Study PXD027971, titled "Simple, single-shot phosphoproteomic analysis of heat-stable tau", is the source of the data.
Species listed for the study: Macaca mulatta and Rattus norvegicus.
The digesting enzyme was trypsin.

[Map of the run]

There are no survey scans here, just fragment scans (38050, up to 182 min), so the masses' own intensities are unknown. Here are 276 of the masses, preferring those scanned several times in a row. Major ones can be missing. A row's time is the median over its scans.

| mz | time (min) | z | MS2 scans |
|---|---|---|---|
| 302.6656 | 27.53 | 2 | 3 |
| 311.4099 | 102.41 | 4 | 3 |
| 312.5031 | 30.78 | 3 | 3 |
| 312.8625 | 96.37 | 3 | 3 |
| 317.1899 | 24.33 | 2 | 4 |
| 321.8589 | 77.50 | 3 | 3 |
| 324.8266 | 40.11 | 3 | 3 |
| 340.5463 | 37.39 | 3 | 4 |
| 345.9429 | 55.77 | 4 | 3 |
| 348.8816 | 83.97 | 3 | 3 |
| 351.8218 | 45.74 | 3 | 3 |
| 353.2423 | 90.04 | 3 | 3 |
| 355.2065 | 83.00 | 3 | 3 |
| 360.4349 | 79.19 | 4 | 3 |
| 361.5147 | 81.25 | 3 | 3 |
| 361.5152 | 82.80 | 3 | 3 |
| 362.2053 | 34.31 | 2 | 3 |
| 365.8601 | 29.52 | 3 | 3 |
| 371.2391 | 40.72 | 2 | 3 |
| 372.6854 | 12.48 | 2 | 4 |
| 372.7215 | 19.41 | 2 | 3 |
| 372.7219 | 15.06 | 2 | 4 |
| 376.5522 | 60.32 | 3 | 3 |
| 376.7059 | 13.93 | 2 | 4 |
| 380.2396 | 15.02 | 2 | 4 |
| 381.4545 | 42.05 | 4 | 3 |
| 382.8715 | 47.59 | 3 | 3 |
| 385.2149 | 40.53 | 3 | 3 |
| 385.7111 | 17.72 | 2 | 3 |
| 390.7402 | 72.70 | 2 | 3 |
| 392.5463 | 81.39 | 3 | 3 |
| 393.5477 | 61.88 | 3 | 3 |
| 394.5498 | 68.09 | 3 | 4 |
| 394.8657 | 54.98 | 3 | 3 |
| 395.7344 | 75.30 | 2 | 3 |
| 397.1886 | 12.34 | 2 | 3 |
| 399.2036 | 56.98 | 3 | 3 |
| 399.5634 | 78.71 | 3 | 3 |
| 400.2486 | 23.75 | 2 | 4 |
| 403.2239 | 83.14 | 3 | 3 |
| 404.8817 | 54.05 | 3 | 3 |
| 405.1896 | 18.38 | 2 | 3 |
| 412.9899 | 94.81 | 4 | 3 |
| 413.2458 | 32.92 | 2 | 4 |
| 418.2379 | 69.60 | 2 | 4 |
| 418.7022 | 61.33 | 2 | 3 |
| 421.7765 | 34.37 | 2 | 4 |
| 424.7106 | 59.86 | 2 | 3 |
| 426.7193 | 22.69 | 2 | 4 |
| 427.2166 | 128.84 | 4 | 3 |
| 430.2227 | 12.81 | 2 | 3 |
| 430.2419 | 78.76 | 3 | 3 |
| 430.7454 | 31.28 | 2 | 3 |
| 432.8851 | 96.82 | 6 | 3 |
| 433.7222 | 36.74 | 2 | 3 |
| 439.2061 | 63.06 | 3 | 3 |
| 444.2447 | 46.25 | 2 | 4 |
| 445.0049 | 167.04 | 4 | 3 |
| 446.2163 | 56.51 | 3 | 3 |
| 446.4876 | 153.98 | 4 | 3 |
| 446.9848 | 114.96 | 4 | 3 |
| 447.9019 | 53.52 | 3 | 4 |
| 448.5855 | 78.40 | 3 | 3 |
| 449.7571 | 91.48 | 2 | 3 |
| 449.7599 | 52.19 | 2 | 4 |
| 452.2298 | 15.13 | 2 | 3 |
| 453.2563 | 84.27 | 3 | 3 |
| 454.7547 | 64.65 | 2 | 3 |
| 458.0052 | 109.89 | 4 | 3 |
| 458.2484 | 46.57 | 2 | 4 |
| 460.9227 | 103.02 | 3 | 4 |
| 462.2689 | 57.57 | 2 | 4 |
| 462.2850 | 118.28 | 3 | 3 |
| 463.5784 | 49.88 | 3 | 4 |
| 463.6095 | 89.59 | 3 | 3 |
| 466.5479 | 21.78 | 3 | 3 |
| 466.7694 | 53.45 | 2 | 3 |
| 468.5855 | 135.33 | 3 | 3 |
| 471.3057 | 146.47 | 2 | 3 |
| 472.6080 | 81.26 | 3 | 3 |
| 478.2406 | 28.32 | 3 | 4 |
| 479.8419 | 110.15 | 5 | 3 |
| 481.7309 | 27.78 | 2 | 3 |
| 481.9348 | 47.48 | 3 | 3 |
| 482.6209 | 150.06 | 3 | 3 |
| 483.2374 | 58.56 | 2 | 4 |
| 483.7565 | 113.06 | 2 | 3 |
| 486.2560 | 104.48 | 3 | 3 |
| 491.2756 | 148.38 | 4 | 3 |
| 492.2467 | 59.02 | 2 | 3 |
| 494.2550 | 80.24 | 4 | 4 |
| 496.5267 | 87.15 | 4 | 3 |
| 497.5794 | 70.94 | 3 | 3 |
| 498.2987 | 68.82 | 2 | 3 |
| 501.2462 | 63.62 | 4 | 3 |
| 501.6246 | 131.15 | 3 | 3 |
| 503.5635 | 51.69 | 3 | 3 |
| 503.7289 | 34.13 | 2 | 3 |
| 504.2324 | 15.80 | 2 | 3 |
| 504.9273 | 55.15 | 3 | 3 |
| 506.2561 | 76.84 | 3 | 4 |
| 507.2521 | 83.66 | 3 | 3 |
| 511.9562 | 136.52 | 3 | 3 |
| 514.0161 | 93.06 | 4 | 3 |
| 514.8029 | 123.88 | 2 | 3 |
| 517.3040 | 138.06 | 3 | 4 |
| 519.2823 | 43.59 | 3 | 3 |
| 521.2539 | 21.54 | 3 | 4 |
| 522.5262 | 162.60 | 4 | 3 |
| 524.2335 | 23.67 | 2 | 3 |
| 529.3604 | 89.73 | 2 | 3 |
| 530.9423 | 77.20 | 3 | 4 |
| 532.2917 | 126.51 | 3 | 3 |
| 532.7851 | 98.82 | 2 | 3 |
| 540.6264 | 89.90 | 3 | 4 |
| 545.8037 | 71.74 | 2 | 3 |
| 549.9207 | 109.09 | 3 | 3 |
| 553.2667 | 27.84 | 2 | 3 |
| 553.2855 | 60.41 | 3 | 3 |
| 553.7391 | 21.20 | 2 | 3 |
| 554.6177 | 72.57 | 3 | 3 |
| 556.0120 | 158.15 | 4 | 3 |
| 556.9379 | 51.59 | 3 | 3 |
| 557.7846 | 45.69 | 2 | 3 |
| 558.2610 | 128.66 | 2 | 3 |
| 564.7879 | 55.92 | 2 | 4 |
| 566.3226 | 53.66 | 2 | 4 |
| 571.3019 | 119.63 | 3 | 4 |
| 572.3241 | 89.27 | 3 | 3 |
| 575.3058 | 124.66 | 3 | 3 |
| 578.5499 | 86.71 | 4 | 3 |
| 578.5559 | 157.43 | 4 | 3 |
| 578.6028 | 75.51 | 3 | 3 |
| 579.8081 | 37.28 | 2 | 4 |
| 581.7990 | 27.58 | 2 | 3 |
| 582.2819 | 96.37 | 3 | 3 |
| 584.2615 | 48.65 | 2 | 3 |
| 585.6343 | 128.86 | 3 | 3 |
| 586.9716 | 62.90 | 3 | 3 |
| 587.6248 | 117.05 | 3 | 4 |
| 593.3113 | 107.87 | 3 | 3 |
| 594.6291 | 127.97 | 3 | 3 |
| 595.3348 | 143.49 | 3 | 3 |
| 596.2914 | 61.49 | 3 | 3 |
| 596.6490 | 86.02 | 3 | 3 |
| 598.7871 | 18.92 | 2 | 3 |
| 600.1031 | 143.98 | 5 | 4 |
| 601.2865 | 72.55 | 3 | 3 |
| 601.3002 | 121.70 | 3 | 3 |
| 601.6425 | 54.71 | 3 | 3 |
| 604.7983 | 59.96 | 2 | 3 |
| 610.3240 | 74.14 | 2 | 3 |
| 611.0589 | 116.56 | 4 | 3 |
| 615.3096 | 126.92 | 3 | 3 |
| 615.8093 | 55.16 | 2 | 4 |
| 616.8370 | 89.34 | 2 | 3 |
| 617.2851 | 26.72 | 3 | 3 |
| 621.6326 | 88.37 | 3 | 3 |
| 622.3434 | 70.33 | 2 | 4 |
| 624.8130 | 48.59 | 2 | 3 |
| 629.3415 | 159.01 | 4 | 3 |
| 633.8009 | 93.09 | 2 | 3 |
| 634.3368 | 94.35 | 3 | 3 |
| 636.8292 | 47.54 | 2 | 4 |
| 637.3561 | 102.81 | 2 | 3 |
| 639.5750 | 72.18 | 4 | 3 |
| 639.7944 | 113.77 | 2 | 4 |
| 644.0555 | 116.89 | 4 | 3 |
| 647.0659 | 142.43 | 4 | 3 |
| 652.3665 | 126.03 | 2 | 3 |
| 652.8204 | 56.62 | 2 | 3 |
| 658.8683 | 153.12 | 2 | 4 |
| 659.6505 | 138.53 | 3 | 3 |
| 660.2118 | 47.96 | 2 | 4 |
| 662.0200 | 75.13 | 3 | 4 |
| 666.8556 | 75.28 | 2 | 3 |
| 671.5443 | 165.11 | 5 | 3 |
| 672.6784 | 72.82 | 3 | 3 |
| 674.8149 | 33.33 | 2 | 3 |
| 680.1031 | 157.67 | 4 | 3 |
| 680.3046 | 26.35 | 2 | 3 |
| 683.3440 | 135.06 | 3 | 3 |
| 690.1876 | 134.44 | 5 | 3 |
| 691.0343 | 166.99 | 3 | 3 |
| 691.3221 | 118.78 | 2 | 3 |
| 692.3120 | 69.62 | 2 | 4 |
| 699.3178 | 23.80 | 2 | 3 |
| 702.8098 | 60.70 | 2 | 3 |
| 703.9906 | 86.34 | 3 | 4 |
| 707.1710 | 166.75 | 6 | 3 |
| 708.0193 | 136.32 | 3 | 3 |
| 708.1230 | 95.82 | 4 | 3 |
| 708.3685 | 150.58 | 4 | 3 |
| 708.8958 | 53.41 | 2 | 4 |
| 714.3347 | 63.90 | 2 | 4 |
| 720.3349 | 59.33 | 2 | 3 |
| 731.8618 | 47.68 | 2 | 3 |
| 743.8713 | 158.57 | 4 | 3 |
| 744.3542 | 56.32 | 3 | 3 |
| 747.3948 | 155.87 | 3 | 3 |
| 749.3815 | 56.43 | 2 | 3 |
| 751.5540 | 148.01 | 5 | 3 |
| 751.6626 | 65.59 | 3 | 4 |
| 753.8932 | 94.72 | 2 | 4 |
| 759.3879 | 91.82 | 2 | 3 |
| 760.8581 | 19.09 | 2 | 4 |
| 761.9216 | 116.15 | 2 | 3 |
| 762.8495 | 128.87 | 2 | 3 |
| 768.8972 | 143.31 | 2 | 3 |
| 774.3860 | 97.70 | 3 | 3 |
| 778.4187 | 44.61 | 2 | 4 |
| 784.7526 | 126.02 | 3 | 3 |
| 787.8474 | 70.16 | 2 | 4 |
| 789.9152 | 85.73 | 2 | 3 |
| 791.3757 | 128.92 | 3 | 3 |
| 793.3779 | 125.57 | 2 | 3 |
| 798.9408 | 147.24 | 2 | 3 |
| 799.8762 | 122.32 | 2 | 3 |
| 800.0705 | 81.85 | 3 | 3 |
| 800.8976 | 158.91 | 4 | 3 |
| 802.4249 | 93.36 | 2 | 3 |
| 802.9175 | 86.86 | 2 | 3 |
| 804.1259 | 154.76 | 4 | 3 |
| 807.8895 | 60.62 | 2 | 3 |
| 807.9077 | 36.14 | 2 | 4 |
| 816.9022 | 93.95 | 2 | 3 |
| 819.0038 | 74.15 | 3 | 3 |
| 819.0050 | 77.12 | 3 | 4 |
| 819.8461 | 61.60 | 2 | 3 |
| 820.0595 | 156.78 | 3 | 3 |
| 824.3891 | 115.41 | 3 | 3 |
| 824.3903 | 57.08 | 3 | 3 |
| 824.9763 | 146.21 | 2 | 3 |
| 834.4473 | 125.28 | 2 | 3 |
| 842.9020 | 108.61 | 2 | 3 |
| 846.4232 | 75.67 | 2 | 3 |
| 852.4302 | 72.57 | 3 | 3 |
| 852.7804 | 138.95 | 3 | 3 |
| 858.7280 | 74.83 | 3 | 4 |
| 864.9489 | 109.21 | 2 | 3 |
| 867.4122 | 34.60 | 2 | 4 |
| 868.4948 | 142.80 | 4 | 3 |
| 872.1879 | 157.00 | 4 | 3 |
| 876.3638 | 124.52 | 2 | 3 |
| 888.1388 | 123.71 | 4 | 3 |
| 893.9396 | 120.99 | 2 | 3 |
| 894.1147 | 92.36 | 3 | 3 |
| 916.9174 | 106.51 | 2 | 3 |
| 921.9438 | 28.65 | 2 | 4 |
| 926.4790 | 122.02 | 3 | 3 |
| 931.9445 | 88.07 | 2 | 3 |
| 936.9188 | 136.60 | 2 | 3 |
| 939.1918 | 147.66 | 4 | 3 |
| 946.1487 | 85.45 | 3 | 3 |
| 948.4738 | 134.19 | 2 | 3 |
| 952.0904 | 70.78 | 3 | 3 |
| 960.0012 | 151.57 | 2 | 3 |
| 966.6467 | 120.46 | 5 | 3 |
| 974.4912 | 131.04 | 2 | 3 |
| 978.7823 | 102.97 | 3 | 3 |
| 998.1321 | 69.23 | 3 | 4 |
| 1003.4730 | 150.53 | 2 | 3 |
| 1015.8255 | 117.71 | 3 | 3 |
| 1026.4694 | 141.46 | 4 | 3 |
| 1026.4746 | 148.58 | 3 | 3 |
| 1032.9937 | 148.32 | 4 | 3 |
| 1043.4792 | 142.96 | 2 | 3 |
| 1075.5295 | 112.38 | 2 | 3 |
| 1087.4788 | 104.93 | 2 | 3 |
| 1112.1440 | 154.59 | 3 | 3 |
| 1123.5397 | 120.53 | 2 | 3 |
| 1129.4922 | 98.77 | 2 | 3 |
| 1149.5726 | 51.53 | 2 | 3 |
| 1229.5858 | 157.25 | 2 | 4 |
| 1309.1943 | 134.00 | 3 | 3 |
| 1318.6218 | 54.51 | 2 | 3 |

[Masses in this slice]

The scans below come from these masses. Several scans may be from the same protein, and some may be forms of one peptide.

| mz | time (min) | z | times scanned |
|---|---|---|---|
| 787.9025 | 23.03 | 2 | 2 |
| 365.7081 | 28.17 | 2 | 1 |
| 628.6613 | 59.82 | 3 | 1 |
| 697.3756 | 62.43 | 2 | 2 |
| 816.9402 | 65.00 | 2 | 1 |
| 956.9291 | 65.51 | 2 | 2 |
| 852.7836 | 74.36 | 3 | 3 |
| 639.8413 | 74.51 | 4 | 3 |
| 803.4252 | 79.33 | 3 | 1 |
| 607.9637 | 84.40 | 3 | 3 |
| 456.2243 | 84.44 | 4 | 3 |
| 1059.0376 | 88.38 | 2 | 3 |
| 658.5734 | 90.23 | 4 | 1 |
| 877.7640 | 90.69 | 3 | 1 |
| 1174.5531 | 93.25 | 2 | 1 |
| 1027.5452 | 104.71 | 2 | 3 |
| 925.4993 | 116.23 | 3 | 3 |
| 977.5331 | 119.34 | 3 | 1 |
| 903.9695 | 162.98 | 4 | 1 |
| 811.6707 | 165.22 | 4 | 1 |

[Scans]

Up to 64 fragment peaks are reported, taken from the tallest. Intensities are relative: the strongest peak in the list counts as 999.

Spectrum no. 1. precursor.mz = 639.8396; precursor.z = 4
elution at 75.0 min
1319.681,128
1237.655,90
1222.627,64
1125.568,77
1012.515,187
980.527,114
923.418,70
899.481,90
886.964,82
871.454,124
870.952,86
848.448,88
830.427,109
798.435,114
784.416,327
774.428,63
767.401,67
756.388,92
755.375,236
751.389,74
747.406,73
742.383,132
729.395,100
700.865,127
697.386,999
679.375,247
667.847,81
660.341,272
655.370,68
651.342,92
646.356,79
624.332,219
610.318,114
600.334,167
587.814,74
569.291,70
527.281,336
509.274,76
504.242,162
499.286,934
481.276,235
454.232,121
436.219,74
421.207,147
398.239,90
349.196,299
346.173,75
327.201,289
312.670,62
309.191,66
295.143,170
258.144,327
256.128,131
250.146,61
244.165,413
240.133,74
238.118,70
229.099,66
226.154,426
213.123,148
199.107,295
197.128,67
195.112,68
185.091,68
Fragment matches:
internal PP	195.112
internal VP	197.128
internal PT	199.107
y(2)-H2O	226.154
internal PM	229.099
internal TPG-H2O	238.118
b(3)-H2O	240.133
y(2)	244.165
y(5)++	250.146
internal TPG	256.128
b(3)	258.144
y(3)-H2O	327.201
y(7)++	349.196
internal PTKA	398.239
internal PPPE	421.207
y(5)-H2O	481.276
y(5)	499.286
internal PTKAE	527.281
y(6)	600.334
internal PTKAEP	624.332
internal PKPPPE	646.356
y(13)-H2O++	651.342
b(7)	655.370
y(13)++	660.341
y(7)-H2O	679.375
y(7)	697.386
b(8)	784.416
y(8)	798.435
b(17)-H2O++	870.952
b(17)-H2O++ M+1	871.454
y(17)++	886.964
y(9)	899.481
b(10)	1012.515
y(11)	1125.568
y(12)	1222.627
b(12)	1237.655
y(13)	1319.681
Peptide: TGVPTKAEPMPKPPPETTPTPGTPK
Certainty: confident

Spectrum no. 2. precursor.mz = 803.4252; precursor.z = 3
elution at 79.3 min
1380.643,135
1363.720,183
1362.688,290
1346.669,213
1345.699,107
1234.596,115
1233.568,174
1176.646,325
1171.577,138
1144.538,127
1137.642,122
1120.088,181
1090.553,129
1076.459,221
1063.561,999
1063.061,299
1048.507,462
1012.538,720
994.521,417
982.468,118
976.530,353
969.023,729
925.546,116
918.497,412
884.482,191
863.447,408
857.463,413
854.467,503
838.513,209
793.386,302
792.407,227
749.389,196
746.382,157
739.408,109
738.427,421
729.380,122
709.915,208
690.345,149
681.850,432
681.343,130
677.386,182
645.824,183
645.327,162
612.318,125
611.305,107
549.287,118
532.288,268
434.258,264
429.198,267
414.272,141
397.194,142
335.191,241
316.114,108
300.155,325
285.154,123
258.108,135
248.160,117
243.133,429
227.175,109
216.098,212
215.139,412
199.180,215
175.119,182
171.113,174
Fragment matches:
b(2)	216.098
y(4)	414.272
y(8)	838.513
y(9)	925.546
b(13)	1346.669
Peptide: SQQQ(deam)LHSPALSPAHSPAKQPLGK
Certainty: doubtful
Other candidates: SQQQLHSPALSPAHSPAKQPLGK picked at isotope +1, doubtful; SQQ(deam)QLHSPALSPAHSPAKQPLGK, doubtful
Deamidation and a 13C precursor both add about 1 Da.

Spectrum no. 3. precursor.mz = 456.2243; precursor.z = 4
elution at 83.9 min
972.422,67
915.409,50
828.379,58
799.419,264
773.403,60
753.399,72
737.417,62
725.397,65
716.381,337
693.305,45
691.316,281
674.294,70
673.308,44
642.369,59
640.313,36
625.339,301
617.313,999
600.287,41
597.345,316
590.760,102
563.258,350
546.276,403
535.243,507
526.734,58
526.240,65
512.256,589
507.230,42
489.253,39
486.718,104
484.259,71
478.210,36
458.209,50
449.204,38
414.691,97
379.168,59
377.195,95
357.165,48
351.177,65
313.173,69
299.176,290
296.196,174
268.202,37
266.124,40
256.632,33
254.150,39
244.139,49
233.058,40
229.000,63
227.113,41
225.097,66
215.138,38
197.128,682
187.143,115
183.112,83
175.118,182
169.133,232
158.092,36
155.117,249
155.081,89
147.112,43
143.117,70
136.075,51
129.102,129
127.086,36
Fragment matches:
y(1)-NH3	158.092
y(1)	175.118
b(2)-NH3	227.113
b(2)	244.139
b(6)++	256.632
b(7)++	313.173
y(10)+++	357.165
y(3)	377.195
internal PGSH	379.168
y(7)++	414.691
y(8)-H2O++	449.204
y(8)++	458.209
a(6)	484.259
y(9)++	486.718
internal PGSHQ	507.230
b(6)	512.256
b(16)+++	526.240
y(10)-NH3++	526.734
y(10)++	535.243
y(5)	563.258
y(11)-NH3++	590.760
a(7)	597.345
b(7)	625.339
y(6)-H2O	673.308
y(6)-NH3	674.294
y(6)	691.316
b(8)	753.399
y(7)	828.379
y(8)	915.409
y(9)	972.422
Peptide: SRGPGGLQPGSHQGEMAR
Certainty: confident

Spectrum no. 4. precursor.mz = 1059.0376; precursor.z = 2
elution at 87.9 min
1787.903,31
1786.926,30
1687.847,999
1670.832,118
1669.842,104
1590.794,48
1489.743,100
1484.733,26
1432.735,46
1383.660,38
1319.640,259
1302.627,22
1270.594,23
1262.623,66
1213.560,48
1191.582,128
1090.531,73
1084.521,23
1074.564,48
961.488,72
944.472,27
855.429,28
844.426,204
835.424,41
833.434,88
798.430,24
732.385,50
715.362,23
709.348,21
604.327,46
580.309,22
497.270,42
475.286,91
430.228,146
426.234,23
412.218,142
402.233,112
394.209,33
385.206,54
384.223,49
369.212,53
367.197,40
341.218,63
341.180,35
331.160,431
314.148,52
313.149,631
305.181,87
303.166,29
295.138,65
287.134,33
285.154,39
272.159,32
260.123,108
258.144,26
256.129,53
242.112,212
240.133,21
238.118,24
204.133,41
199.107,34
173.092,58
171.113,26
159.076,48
Fragment matches:
b(2)	159.076
internal AV	171.113
internal AT	173.092
internal PT	199.107
y(2)	204.133
internal PTG-H2O	238.118
b(3)-H2O	242.112
internal PTG	256.129
b(3)	260.123
internal TAV	272.159
a(4)	303.166
y(3)	305.181
b(4)-H2O	313.149
b(4)	331.160
internal TAVP	369.212
a(5)	402.233
b(5)-H2O	412.218
internal PTGLG	426.234
b(5)	430.228
y(5)	475.286
internal PTGLGA	497.270
y(6)	604.327
y(7)-NH3	715.362
y(7)	732.385
b(9)	798.430
y(8)	833.434
y(17)-H2O++	835.424
y(17)++	844.426
y(9)-NH3	944.472
y(9)	961.488
y(10)	1090.531
y(11)	1191.582
y(12)	1262.623
y(13)	1319.640
y(14)	1432.735
y(15)	1489.743
y(16)	1590.794
y(17)-H2O	1669.842
y(17)-NH3	1670.832
y(17)	1687.847
y(18)	1786.926
Peptide: SATAVPTGLGATEQTQEGLTGK
Certainty: confident

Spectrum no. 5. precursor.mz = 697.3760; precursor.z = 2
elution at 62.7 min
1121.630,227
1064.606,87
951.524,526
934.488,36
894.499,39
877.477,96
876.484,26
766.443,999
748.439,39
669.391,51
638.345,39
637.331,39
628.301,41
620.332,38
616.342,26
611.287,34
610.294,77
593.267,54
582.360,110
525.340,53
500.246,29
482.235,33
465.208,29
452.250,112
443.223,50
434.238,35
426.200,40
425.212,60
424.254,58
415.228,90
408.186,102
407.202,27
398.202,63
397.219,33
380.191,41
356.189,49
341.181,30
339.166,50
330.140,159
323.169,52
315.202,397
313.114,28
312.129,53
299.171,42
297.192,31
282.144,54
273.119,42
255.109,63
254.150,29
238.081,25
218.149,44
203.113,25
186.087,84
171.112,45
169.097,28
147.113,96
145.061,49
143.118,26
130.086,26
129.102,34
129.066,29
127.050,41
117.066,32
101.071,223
Fragment matches:
immonium Q	101.071
a(2)	117.066
b(2)-H2O	127.050
y(1)-H2O	129.102
y(1)-NH3	130.086
internal GL-CO	143.118
b(2)	145.061
y(1)	147.113
internal PA	169.097
internal GL	171.112
internal QG	186.087
y(2)	218.149
b(3)-H2O	255.109
b(3)	273.119
y(3)-H2O	297.192
internal QGL	299.171
b(4)-H2O	312.129
b(4)-NH3	313.114
y(3)	315.202
b(4)	330.140
internal PSGP	339.166
internal QGLG	356.189
a(5)	415.228
b(5)-H2O	425.212
b(5)-NH3	426.200
b(5)	443.223
internal PSGPL	452.250
b(6)-H2O	482.235
b(6)	500.246
y(5)	525.340
y(6)	582.360
b(7)-H2O	610.294
y(13)-H2O++	616.342
b(7)	628.301
y(7)	669.391
y(8)-H2O	748.439
y(8)	766.443
y(9)-H2O	876.484
y(9)-NH3	877.477
y(9)	894.499
y(10)-NH3	934.488
y(10)	951.524
y(11)	1064.606
y(12)	1121.630
Peptide: GSQGLGQPSGPLPAK
Certainty: confident

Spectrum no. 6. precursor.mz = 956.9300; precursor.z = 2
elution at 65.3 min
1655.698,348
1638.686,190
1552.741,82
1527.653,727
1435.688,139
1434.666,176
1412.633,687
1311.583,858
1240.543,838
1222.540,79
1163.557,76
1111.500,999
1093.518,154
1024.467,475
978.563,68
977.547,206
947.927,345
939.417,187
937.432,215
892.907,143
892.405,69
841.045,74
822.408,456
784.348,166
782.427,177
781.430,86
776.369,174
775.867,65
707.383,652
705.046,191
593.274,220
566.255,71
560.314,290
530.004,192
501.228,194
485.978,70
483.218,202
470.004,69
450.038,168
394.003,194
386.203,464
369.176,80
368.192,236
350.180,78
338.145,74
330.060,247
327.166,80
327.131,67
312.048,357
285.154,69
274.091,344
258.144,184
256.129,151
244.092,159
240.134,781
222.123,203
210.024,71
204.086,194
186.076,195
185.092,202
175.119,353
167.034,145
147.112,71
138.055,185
Fragment matches:
y(1)	175.119
b(2)-H2O	240.134
internal QD	244.092
b(2)	258.144
b(3)-H2O	368.192
b(3)-NH3	369.176
b(3)	386.203
b(4)-H2O	483.218
b(4)	501.228
y(5)	560.314
y(6)	707.383
b(7)-H2O	784.348
y(7)	822.408
y(16)++	892.405
y(16)++ M+1	892.907
y(8)	937.432
parent-H2O++	947.927
y(9)	1024.467
y(10)	1111.500
y(11)-H2O	1222.540
y(11)	1240.543
y(12)	1311.583
y(13)	1412.633
y(14)	1527.653
y(15)-NH3	1638.686
y(15)	1655.698
Peptide: EKQDTAESSDDFGSQLR
Certainty: confident

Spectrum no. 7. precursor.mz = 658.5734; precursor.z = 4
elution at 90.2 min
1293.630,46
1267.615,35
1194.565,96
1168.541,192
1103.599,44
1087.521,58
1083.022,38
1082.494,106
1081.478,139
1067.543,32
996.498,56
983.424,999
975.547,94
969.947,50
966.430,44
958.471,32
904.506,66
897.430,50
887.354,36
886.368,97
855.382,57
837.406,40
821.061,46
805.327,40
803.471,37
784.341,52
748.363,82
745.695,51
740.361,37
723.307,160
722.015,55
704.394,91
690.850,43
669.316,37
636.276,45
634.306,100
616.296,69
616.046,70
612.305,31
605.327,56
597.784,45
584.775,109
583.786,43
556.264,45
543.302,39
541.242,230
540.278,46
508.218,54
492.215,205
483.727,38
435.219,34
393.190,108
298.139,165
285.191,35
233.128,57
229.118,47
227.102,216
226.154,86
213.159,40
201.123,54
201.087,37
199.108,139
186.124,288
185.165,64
Fragment matches:
internal LV-CO	185.165
internal KG	186.124
internal PE-CO	199.108
internal EA	201.087
internal DL-CO	201.123
internal LV	213.159
internal PK	226.154
internal PE	227.102
internal DL	229.118
internal VGK	285.191
internal PEA	298.139
y(3)	393.190
y(8)++	492.215
y(4)	508.218
internal PKGGEA	540.278
y(9)++	556.264
y(10)++	584.775
y(23)++++	616.046
y(23)++++ M+1	616.296
y(11)++	634.306
y(5)	636.276
y(12)++	690.850
y(20)+++	722.015
y(6)	723.307
y(21)+++	745.695
y(13)++	748.363
y(23)+++	821.061
y(7)	886.368
y(18)++	969.947
y(8)	983.424
y(10)	1168.541
y(11)	1267.615
Peptide: AVPEAPKGGEAEDLVGKPYSQDMSR
Certainty: confident

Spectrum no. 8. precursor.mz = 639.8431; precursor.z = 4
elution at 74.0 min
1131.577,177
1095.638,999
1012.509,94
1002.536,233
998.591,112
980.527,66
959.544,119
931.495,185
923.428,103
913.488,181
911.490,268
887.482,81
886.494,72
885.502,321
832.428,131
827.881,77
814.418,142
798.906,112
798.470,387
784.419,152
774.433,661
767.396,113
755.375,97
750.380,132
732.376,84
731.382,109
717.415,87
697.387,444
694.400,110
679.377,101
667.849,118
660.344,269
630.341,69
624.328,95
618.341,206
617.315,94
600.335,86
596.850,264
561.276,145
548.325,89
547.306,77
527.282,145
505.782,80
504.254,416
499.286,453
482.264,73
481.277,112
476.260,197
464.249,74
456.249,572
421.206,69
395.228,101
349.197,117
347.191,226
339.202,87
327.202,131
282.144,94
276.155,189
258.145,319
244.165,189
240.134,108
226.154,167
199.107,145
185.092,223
The same precursor as scan 1. Recurring here: that scan's b(8), b(10), y(2), y(5), y(6), y(7), y(7)++ and y(13)++.
Fragment matches:
y(2)-H2O	226.154
b(3)-H2O	240.134
y(2)	244.165
b(3)	258.145
y(3)-H2O	327.202
y(7)++	349.197
internal PPPE	421.206
b(5)	456.249
y(5)-H2O	481.277
y(5)-NH3	482.264
y(5)	499.286
internal PTKAE	527.282
y(6)	600.335
y(13)++	660.344
y(7)-H2O	679.377
y(7)	697.387
b(8)-NH3	767.396
b(8)	784.419
b(10)	1012.509
Peptide: TGVPTKAEPMPKPPPETTPTPGTPK
Certainty: fairly confident

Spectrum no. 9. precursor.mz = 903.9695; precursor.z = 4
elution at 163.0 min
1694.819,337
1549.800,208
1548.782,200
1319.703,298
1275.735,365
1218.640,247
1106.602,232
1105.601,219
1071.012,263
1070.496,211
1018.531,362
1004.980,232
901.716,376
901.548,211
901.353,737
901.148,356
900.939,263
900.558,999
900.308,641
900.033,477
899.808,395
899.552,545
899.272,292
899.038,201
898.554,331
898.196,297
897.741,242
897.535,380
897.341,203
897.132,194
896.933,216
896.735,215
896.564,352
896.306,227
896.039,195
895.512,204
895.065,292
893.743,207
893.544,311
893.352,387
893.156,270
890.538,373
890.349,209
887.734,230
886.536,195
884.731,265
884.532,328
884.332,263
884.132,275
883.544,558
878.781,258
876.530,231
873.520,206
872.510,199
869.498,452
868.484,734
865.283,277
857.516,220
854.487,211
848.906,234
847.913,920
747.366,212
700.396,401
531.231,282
Fragment matches:
y(7)	700.396
y(17)++	847.913
y(9)	868.484
b(9)	872.510
b(9) M+1	873.520
y(20)++	1004.980
y(21)++	1070.496
y(17)	1694.819
Peptide: LFGLGASLLTQASTLMSVQPEADTQGQPAPSKGSPK
Certainty: tentative

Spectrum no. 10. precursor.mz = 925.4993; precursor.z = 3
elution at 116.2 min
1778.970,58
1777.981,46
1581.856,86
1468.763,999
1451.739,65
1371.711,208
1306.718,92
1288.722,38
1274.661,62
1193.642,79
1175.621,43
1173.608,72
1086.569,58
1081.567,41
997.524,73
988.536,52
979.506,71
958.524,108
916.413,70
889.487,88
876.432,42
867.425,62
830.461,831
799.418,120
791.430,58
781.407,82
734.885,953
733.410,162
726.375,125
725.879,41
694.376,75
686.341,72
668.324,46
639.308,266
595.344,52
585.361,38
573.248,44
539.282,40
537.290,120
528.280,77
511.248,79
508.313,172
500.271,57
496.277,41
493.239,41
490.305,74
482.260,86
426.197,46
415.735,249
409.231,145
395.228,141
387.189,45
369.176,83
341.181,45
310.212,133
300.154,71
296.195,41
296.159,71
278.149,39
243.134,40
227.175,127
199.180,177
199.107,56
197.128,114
Fragment matches:
internal PV	197.128
internal PT	199.107
a(2)	199.180
b(2)	227.175
internal LE	243.134
internal PTP-H2O	278.149
internal PTP	296.159
internal LEG	300.154
internal PVL	310.212
internal LEGS	387.189
b(4)-H2O	395.228
y(3)	409.231
y(8)++	415.735
b(5)-H2O	482.260
b(5)	500.271
internal PTPVL	508.313
internal PPTSQ	511.248
y(5)	537.290
b(6)-H2O	595.344
internal PPTSQQ	639.308
y(14)-H2O++	725.879
y(14)-NH3++	726.375
y(7)	733.410
y(14)++	734.885
b(8)-H2O	781.407
y(15)++	791.430
b(8)	799.418
y(8)	830.461
y(17)++	889.487
y(9)	958.524
b(10)-H2O	979.506
y(19)++	988.536
b(10)	997.524
y(21)++	1081.567
y(10)	1086.569
y(11)	1173.608
b(12)-H2O	1175.621
b(12)	1193.642
y(12)	1274.661
b(13)-H2O	1288.722
b(13)	1306.718
y(13)	1371.711
y(14)-NH3	1451.739
y(14)	1468.763
y(15)	1581.856
y(17)	1777.981
y(17) M+1	1778.970
Peptide: LLEGSLGEPTPVLPPTSQQPPVGAPHR
Certainty: confident

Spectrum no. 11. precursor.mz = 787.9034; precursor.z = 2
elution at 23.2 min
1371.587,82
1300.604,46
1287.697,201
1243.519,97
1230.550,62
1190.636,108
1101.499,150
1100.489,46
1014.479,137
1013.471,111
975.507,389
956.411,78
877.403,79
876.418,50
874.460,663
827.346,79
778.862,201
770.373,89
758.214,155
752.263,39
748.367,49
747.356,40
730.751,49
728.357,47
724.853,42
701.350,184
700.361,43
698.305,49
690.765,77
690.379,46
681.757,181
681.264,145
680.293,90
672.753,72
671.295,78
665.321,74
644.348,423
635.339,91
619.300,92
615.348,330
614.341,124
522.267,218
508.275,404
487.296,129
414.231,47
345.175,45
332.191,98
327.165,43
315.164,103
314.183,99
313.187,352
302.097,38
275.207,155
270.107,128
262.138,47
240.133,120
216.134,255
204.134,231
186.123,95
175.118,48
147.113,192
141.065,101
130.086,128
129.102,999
Fragment matches:
y(1)-H2O	129.102
y(1)-NH3	130.086
b(2)-H2O	141.065
y(1)	147.113
b(3)-H2O	270.107
y(2)	275.207
internal PSK	313.187
internal PSKT	414.231
y(12)-H2O++	635.339
y(12)++	644.348
y(6)	690.379
y(13)-NH3++	700.361
b(7)	701.350
y(8)	874.460
y(9)	975.507
y(11)	1190.636
y(12)	1287.697
b(13)	1300.604
Peptide: ASEPSKTPSSAQEKK
Certainty: confident
Probable co-eluting peptide: SKEESHEQSAEQGK [z=2] - y(2) 204.134, b(2) 216.134, y(3) 332.191, b(3) 345.175, y(6) 619.300, b(7) 827.346, y(9) 1013.471, y(10) 1100.489

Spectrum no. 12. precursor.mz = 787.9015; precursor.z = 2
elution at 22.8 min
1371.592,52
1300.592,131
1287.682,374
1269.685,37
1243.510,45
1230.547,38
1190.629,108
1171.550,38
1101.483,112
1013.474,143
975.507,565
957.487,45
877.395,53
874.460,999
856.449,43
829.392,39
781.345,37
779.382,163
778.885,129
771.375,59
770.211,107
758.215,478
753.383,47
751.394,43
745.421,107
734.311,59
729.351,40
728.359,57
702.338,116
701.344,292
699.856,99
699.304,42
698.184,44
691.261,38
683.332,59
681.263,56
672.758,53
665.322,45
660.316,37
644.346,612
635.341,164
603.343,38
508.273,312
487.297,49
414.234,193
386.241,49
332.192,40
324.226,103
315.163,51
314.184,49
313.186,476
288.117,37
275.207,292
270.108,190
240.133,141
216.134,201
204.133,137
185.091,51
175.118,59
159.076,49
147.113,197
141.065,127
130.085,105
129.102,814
Same precursor as scan 11 and at about the same time. The peaks in common include scan 11's b(13), y(1), y(2), y(8), y(9), y(11), y(12) and y(12)++.
Fragment matches:
y(1)-H2O	129.102
y(1)-NH3	130.085
b(2)-H2O	141.065
y(1)	147.113
b(2)	159.076
internal PS	185.091
internal SK	216.134
b(3)-H2O	270.108
y(2)	275.207
b(3)	288.117
internal PSK	313.186
y(3)-H2O	386.241
internal PSKT	414.234
y(5)	603.343
y(12)-H2O++	635.341
y(12)++	644.346
b(7)-H2O	683.332
y(13)-H2O++	699.856
b(7)	701.344
parent-NH3++	779.382
y(8)-H2O	856.449
y(8)	874.460
y(9)-H2O	957.487
y(9)	975.507
b(12)	1171.550
y(11)	1190.629
y(12)-H2O	1269.685
y(12)	1287.682
b(13)	1300.592
Peptide: ASEPSKTPSSAQEKK
Certainty: confident

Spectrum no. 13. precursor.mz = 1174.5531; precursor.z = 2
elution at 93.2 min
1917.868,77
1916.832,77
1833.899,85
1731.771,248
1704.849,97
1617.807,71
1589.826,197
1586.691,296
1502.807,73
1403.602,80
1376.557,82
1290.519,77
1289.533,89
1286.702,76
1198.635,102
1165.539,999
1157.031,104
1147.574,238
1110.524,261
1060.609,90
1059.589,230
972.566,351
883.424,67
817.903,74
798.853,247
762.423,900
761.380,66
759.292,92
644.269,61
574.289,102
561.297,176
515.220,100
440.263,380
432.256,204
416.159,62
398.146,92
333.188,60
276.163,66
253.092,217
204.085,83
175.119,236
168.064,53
Fragment matches:
y(1)	175.119
b(2)	253.092
b(3)-H2O	398.146
b(3)	416.159
y(4)	440.263
b(4)	515.220
b(5)	644.269
b(6)	759.292
y(7)	762.423
y(9)	972.566
y(10)	1059.589
parent-H2O++	1165.539
y(13)	1286.702
b(12)	1289.533
b(13)	1376.557
y(15)	1502.807
b(15)	1586.691
y(16)	1589.826
y(17)	1704.849
y(18)	1833.899
Peptide: HDYVEDSSEGGLSPLPPQPPAR
Certainty: fairly confident

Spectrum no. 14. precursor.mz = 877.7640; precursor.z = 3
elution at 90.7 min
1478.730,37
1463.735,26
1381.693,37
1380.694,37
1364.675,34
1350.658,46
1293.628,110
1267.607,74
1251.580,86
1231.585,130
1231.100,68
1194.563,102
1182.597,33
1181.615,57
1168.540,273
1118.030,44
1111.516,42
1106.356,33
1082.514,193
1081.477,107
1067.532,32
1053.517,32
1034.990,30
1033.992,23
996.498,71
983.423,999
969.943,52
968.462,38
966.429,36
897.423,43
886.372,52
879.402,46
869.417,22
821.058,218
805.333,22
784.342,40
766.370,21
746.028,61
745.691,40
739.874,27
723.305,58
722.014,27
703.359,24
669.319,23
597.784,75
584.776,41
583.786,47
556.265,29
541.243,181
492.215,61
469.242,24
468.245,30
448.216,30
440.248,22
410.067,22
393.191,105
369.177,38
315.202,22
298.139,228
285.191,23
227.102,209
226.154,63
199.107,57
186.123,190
The same neutral mass as scan 7, in a different charge state and at about the same time. Recurring here: that scan's y(8), y(8)++, y(9)++, y(10), y(10)++, y(11), y(18)++ and y(23)+++.
Fragment matches:
internal KG	186.123
internal PE-CO	199.107
internal PK	226.154
internal PE	227.102
internal VGK	285.191
internal PEA	298.139
y(3)	393.191
a(5)	440.248
b(5)	468.245
internal PKGGE	469.242
y(8)++	492.215
y(9)++	556.265
y(10)++	584.776
y(6)	723.305
y(23)+++	821.058
y(7)	886.372
y(18)++	969.943
y(8)	983.423
y(19)++	1033.992
b(21)-H2O++	1053.517
y(20)++	1082.514
y(9)	1111.516
y(21)++	1118.030
y(10)	1168.540
b(13)	1251.580
y(11)	1267.607
b(14)	1364.675
y(12)	1380.694
y(12) M+1	1381.693
b(15)	1463.735
Peptide: AVPEAPKGGEAEDLVGKPYSQDMSR
Certainty: confident

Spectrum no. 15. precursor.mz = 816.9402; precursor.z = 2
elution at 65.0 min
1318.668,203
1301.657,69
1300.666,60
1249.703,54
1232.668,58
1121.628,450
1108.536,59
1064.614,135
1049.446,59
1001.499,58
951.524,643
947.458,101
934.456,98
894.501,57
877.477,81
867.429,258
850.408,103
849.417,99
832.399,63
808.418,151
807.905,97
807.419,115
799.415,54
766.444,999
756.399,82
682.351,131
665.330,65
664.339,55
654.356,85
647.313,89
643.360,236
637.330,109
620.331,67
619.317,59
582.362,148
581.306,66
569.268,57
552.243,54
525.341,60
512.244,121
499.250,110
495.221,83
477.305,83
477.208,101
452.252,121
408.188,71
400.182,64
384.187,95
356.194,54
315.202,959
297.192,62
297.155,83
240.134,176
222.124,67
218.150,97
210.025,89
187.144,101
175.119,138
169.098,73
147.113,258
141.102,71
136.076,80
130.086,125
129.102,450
Compared with scan 5, this peptide measures about 239.13 Da heavier. Shared peaks include that scan's y(3), y(5), y(6), y(8), y(9), y(10), y(11) and y(12). Moved by the same mass: scan 5's b(2) to 384.187 (b(4) here), b(3) to 512.244 (b(5) here), b(4) to 569.268 (b(6) here), b(5) to 682.351 (b(7) here), b(7) to 867.429 (b(9) here).
Fragment matches:
y(1)-H2O	129.102
y(1)-NH3	130.086
internal PA-CO	141.102
y(1)	147.113
internal PA	169.098
y(2)	218.150
b(2)-H2O	222.124
b(2)	240.134
b(3)	297.155
y(3)-H2O	297.192
y(3)	315.202
a(4)	356.194
b(4)	384.187
internal PSGPL	452.252
b(5)-NH3	495.221
b(5)	512.244
y(5)	525.341
b(6)-NH3	552.243
b(6)	569.268
y(6)	582.362
a(7)	654.356
b(7)-H2O	664.339
b(7)-NH3	665.330
b(7)	682.351
y(8)	766.444
parent-NH3++	808.418
b(9)-H2O	849.417
b(9)-NH3	850.408
b(9)	867.429
y(9)-NH3	877.477
y(9)	894.501
b(10)-NH3	947.458
y(10)	951.524
y(11)	1064.614
b(12)	1108.536
y(12)	1121.628
y(13)-NH3	1232.668
b(14)-H2O	1300.666
b(14)-NH3	1301.657
b(14)	1318.668
Peptide: (pyro)-QKGSQGLGQPSGPLPAK
Certainty: confident

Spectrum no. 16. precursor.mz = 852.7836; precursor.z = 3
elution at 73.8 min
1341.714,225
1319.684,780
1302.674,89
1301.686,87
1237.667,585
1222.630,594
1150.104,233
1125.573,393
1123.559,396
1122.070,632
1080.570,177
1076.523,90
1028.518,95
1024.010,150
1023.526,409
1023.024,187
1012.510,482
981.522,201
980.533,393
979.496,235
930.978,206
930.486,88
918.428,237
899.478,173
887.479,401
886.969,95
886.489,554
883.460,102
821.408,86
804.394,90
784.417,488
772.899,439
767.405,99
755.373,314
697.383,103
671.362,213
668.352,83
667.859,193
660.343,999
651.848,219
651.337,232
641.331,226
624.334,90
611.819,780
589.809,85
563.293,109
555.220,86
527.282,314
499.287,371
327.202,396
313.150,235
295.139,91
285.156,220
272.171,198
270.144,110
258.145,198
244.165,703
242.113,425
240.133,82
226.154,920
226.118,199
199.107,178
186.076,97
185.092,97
Same neutral mass as scan 1, in a different charge state. The peaks in common include that scan's y(5), y(7), y(9), y(11), y(12), y(13), y(13)++ and y(17)++.
Fragment matches:
internal PT	199.107
y(2)-H2O	226.154
b(3)-H2O	240.133
y(2)	244.165
b(3)	258.145
y(3)-H2O	327.202
y(5)	499.287
internal PTKAE	527.282
y(11)++	563.293
y(12)++	611.819
internal PTKAEP	624.334
y(13)-H2O++	651.337
y(13)++	660.343
b(13)++	667.859
y(7)	697.383
b(8)	784.417
y(17)++	886.969
y(9)	899.478
b(18)++	930.486
b(10)	1012.510
y(10)	1028.518
y(11)	1125.573
y(22)++	1150.104
y(12)	1222.630
b(12)	1237.667
y(13)-H2O	1301.686
y(13)	1319.684
Peptide: TGVPTKAEPMPKPPPETTPTPGTPK
Certainty: fairly confident

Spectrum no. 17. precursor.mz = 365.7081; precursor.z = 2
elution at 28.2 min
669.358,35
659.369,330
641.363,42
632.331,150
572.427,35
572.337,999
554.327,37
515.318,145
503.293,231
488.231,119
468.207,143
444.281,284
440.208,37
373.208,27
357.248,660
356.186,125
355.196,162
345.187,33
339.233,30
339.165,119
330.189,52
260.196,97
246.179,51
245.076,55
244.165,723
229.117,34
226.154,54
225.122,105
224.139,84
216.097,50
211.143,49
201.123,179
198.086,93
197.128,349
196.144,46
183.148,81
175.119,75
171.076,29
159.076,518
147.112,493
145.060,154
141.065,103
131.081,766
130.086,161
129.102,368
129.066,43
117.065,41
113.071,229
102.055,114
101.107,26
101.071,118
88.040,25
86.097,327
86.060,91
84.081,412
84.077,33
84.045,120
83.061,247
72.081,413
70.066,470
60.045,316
Fragment matches:
immonium S	60.045
immonium P	70.066
immonium K-NH3	84.081
immonium L/I	86.097
internal GA-CO	101.071
immonium K	101.107
internal SG-CO	117.065
internal GA	129.066
y(1)-H2O	129.102
y(1)-NH3	130.086
a(2)	131.081
b(2)-H2O	141.065
internal SG	145.060
y(1)	147.112
b(2)	159.076
internal PL-CO	183.148
b(3)-H2O	198.086
internal PL	211.143
b(3)	216.097
y(2)	260.196
y(7)++	330.189
y(3)	357.248
y(4)	444.281
y(5)	515.318
y(6)-H2O	554.327
y(6)	572.337
y(7)-H2O	641.363
y(7)	659.369
Peptide: ASGASPLK
Certainty: confident

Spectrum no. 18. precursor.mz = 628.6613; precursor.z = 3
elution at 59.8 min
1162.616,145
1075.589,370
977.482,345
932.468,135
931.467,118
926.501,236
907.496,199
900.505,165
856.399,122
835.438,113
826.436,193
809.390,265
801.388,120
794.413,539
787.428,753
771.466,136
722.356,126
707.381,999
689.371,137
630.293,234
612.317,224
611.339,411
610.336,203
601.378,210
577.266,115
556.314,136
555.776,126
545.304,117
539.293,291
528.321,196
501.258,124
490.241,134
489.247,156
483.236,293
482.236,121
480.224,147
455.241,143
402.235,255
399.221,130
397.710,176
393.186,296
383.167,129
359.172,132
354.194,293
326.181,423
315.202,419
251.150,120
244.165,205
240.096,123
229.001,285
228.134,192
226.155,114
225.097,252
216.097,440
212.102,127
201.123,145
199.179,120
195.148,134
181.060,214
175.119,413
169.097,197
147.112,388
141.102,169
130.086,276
Fragment matches:
y(1)-NH3	130.086
internal PA-CO	141.102
y(1)	147.112
internal PA	169.097
y(2)-NH3	201.123
b(2)	216.097
internal HS	225.097
internal LH	251.150
y(3)	315.202
y(7)++	354.194
internal HSPA	393.186
y(8)++	397.710
y(4)	402.235
b(9)++	489.247
internal PAHSP	490.241
y(5)	539.293
y(6)	610.336
y(7)-H2O	689.371
y(7)	707.381
b(6)	722.356
y(8)	794.413
b(7)	809.390
y(16)-NH3++	826.436
y(9)	907.496
b(9)	977.482
y(11)	1075.589
y(12)	1162.616
Peptide: SQQQLHSPALSPAHSPAK
Certainty: confident

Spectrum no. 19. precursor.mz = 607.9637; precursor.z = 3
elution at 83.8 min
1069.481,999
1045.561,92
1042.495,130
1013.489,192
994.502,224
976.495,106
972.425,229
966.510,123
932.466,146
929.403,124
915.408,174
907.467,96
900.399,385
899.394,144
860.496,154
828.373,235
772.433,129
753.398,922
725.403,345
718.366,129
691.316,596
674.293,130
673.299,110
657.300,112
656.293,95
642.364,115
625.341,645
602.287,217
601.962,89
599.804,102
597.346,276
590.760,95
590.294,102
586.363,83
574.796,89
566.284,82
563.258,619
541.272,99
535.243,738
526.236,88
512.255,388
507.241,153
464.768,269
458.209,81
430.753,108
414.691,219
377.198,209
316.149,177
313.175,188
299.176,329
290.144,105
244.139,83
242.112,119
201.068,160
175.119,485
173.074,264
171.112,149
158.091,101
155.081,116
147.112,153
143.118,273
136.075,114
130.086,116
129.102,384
Same neutral mass as scan 3, at another charge and at about the same time. Shared peaks include scan 3's y(5), y(6), y(7), y(7)++, y(8), y(8)++, y(9) and y(10)++.
Fragment matches:
internal GL-CO	143.118
internal GP	155.081
y(1)-NH3	158.091
internal GL	171.112
y(1)	175.119
internal PGS	242.112
b(2)	244.139
b(7)++	313.175
y(3)	377.198
y(7)++	414.691
y(8)++	458.209
b(6)	512.255
y(10)-H2O++	526.236
y(10)++	535.243
y(5)	563.258
b(12)++	566.284
y(11)-NH3++	590.760
a(7)	597.346
parent-H2O+++	601.962
parent-NH3+++	602.287
b(7)	625.341
y(6)-H2O	673.299
y(6)-NH3	674.293
y(6)	691.316
a(8)	725.403
b(8)	753.398
y(7)	828.373
b(10)	907.467
y(8)	915.408
a(11)	966.510
y(9)	972.425
b(11)-H2O	976.495
b(11)	994.502
y(10)	1069.481
Peptide: SRGPGGLQPGSHQGEMAR
Certainty: confident

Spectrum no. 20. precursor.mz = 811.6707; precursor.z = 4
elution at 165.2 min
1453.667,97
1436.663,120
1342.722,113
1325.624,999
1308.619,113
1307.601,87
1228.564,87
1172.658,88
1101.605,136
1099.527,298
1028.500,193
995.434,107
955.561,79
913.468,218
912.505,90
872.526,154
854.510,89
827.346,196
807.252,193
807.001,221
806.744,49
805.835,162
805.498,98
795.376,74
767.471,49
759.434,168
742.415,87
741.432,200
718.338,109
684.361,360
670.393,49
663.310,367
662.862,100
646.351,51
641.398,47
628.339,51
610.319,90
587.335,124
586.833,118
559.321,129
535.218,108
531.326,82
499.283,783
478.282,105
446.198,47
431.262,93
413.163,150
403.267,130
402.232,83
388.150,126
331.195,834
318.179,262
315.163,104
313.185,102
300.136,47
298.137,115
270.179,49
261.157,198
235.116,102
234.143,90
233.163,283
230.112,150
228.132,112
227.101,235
Fragment matches:
internal PE	227.101
internal VQ	228.132
internal TQ	230.112
a(2)	233.163
y(2)	234.143
b(2)	261.157
internal PEA	298.137
y(3)-H2O	313.185
internal SVQ	315.163
b(3)	318.179
y(3)	331.195
y(4)	402.232
a(4)	403.267
internal PEAD	413.163
b(4)	431.262
y(5)	499.283
a(6)	531.326
b(6)	559.321
y(6)-NH3	610.319
b(7)-H2O	628.339
b(7)	646.351
y(13)++	663.310
y(7)	684.361
y(14)-H2O++	718.338
b(8)	759.434
b(9)-H2O	854.510
y(9)	913.468
b(10)-H2O	955.561
y(10)	1028.500
y(11)	1099.527
b(12)	1172.658
y(12)	1228.564
y(13)-H2O	1307.601
y(13)	1325.624
b(14)-H2O	1342.722
y(14)-NH3	1436.663
y(14)	1453.667
Peptide: LFGLGASLLTQASTLMSVQPEADTQGQPAPSK
Certainty: confident

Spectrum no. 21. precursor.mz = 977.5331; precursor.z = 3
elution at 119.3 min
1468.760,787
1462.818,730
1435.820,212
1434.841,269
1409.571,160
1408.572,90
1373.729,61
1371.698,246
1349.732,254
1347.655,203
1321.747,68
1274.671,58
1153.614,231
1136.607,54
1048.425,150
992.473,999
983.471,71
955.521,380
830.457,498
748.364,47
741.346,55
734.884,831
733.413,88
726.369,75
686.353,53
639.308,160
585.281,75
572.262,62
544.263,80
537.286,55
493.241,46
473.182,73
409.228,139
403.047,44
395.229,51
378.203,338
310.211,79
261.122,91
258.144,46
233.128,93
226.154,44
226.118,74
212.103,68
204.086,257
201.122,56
Compared with scan 10, the neutral mass is about 156.10 Da heavier. The peaks in common include scan 10's y(3), y(5), y(7), y(8), y(12), y(13), y(14) and y(14)++. Moved by the same mass: that scan's b(8) to 955.521 (b(9) here), b(10) to 1153.614 (b(11) here), b(12) to 1349.732 (b(13) here), b(13) to 1462.818 (b(14) here).
Fragment matches:
internal SL	201.122
internal QP	226.118
internal GSL	258.144
internal PVL	310.211
internal PTPV	395.229
y(3)	409.228
y(5)	537.286
internal PPTSQQ	639.308
y(13)++	686.353
y(14)-NH3++	726.369
y(7)	733.413
y(14)++	734.884
y(8)	830.457
b(9)	955.521
b(11)	1153.614
y(12)	1274.671
a(13)	1321.747
b(13)	1349.732
y(13)	1371.698
b(14)	1462.818
y(14)	1468.760
Peptide: RLLEGSLGEPTPVLPPTSQQPPVGAPHR
Certainty: fairly confident

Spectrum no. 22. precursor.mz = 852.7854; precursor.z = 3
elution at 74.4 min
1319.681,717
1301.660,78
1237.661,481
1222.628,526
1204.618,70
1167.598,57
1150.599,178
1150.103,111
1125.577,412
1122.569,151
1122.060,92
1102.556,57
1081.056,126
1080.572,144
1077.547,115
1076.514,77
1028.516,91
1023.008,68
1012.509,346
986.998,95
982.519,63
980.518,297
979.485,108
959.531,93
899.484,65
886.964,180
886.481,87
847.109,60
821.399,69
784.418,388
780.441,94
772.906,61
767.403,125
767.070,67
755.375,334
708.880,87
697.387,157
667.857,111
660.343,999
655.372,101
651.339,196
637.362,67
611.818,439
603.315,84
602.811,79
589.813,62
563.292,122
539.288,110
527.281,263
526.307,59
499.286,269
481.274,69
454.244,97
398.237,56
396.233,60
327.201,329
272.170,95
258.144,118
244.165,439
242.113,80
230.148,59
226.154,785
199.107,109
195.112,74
Same neutral mass as scan 1, in a different charge state. The peaks in common include scan 1's y(5), y(7), y(9), y(11), y(12), y(13), y(13)++ and y(17)++.
Fragment matches:
internal PP	195.112
internal PT	199.107
y(2)-H2O	226.154
a(3)	230.148
y(2)	244.165
b(3)	258.144
y(3)-H2O	327.201
internal PTKA	398.237
internal PMPK	454.244
y(5)-H2O	481.274
y(5)	499.286
internal PTKAE	527.281
y(11)++	563.292
y(12)-H2O++	602.811
y(12)-H2O++ M+1	603.315
y(12)++	611.818
b(7)-H2O	637.362
y(13)-H2O++	651.339
b(7)	655.372
y(13)++	660.343
b(13)++	667.857
y(7)	697.387
y(22)+++	767.070
y(22)+++ M+1	767.403
b(8)	784.418
parent-NH3+++	847.109
y(17)++	886.964
y(9)	899.484
y(19)++	986.998
b(10)	1012.509
y(10)	1028.516
y(11)	1125.577
y(22)++	1150.103
y(22)++ M+1	1150.599
y(12)-H2O	1204.618
y(12)	1222.628
b(12)	1237.661
y(13)-H2O	1301.660
y(13)	1319.681
Peptide: TGVPTKAEPMPKPPPETTPTPGTPK
Certainty: confident

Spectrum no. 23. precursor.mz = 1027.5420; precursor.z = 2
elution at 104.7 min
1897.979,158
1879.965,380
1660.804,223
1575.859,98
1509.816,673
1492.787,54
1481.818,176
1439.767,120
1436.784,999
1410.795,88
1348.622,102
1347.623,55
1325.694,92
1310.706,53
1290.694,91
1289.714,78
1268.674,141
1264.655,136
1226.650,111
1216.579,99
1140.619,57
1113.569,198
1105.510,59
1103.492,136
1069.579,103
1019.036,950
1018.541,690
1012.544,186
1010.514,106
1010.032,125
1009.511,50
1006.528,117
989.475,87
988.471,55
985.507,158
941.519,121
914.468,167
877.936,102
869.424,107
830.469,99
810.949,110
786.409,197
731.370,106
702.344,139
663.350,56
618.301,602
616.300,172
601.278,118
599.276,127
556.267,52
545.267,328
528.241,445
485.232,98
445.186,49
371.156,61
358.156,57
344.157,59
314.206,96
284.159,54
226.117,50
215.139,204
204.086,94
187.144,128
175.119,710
Fragment matches:
y(1)	175.119
b(3)-H2O	226.117
y(3)-NH3	344.157
internal PSGE	371.156
y(5)-NH3	528.241
y(5)	545.267
y(6)-NH3	599.276
b(6)-NH3	601.278
y(6)	616.300
b(6)	618.301
b(13)++	663.350
y(8)	786.409
y(9)	914.468
b(9)	941.519
y(10)	985.507
parent-H2O++	1018.541
parent-NH3++	1019.036
b(10)	1069.579
y(11)	1113.569
b(11)	1140.619
y(12)	1226.650
b(12)	1268.674
b(13)	1325.694
y(14)	1436.784
a(15)	1481.818
b(15)-NH3	1492.787
b(15)	1509.816
y(15)-NH3	1575.859
b(19)	1879.965
y(18)	1897.979
Peptide: VGSSMRPLLQAQGLAPSGER
Certainty: confident

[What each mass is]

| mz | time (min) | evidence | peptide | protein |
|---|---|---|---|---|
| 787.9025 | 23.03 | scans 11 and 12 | ASEPSKTPSSAQEKK | BSN |
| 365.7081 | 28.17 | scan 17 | ASGASPLK | BSN |
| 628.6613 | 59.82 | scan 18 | SQQQLHSPALSPAHSPAK | BSN |
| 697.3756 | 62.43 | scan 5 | GSQGLGQPSGPLPAK | BSN |
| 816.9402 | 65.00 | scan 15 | (pyro)-QKGSQGLGQPSGPLPAK | BSN |
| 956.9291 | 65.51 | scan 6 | EKQDTAESSDDFGSQLR | BSN |
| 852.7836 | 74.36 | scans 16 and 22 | TGVPTKAEPMPKPPPETTPTPGTPK | BSN |
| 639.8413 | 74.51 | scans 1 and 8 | TGVPTKAEPMPKPPPETTPTPGTPK | BSN |
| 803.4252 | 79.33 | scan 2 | SQQQ(deam)LHSPALSPAHSPAKQPLGK (only a guess) | BSN, if the peptide is right |
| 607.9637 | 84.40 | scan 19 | SRGPGGLQPGSHQGEMAR | BSN |
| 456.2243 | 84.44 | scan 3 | SRGPGGLQPGSHQGEMAR | BSN |
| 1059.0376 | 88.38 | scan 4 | SATAVPTGLGATEQTQEGLTGK | BSN |
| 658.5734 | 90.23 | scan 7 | AVPEAPKGGEAEDLVGKPYSQDMSR | BSN |
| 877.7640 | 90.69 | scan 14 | AVPEAPKGGEAEDLVGKPYSQDMSR | BSN |
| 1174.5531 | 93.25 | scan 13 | HDYVEDSSEGGLSPLPPQPPAR | BSN |
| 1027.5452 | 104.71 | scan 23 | VGSSMRPLLQAQGLAPSGER | BSN |
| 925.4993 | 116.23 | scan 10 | LLEGSLGEPTPVLPPTSQQPPVGAPHR | BSN |
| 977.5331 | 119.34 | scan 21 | RLLEGSLGEPTPVLPPTSQQPPVGAPHR | BSN |
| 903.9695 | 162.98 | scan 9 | LFGLGASLLTQASTLMSVQPEADTQGQPAPSKGSPK (uncertain) | BSN, if the peptide is right |
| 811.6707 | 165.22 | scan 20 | LFGLGASLLTQASTLMSVQPEADTQGQPAPSK | BSN |

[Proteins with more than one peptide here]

- Scans 1, 3, 4, 5, 6, 7, 8, 10, 11, 12, 13, 14, 15, 16, 17, 18, 19, 20, 21, 22 and 23: 15 peptides of Bassoon presynaptic cytomatrix protein (BSN, F7G7A7). These scans cover residues 17-34, 45-62, 107-160, 298-350, 374-413, 430-454, 506-525 and 575-613 of its 3722 residues. Scans 2 and 9 may belong here too.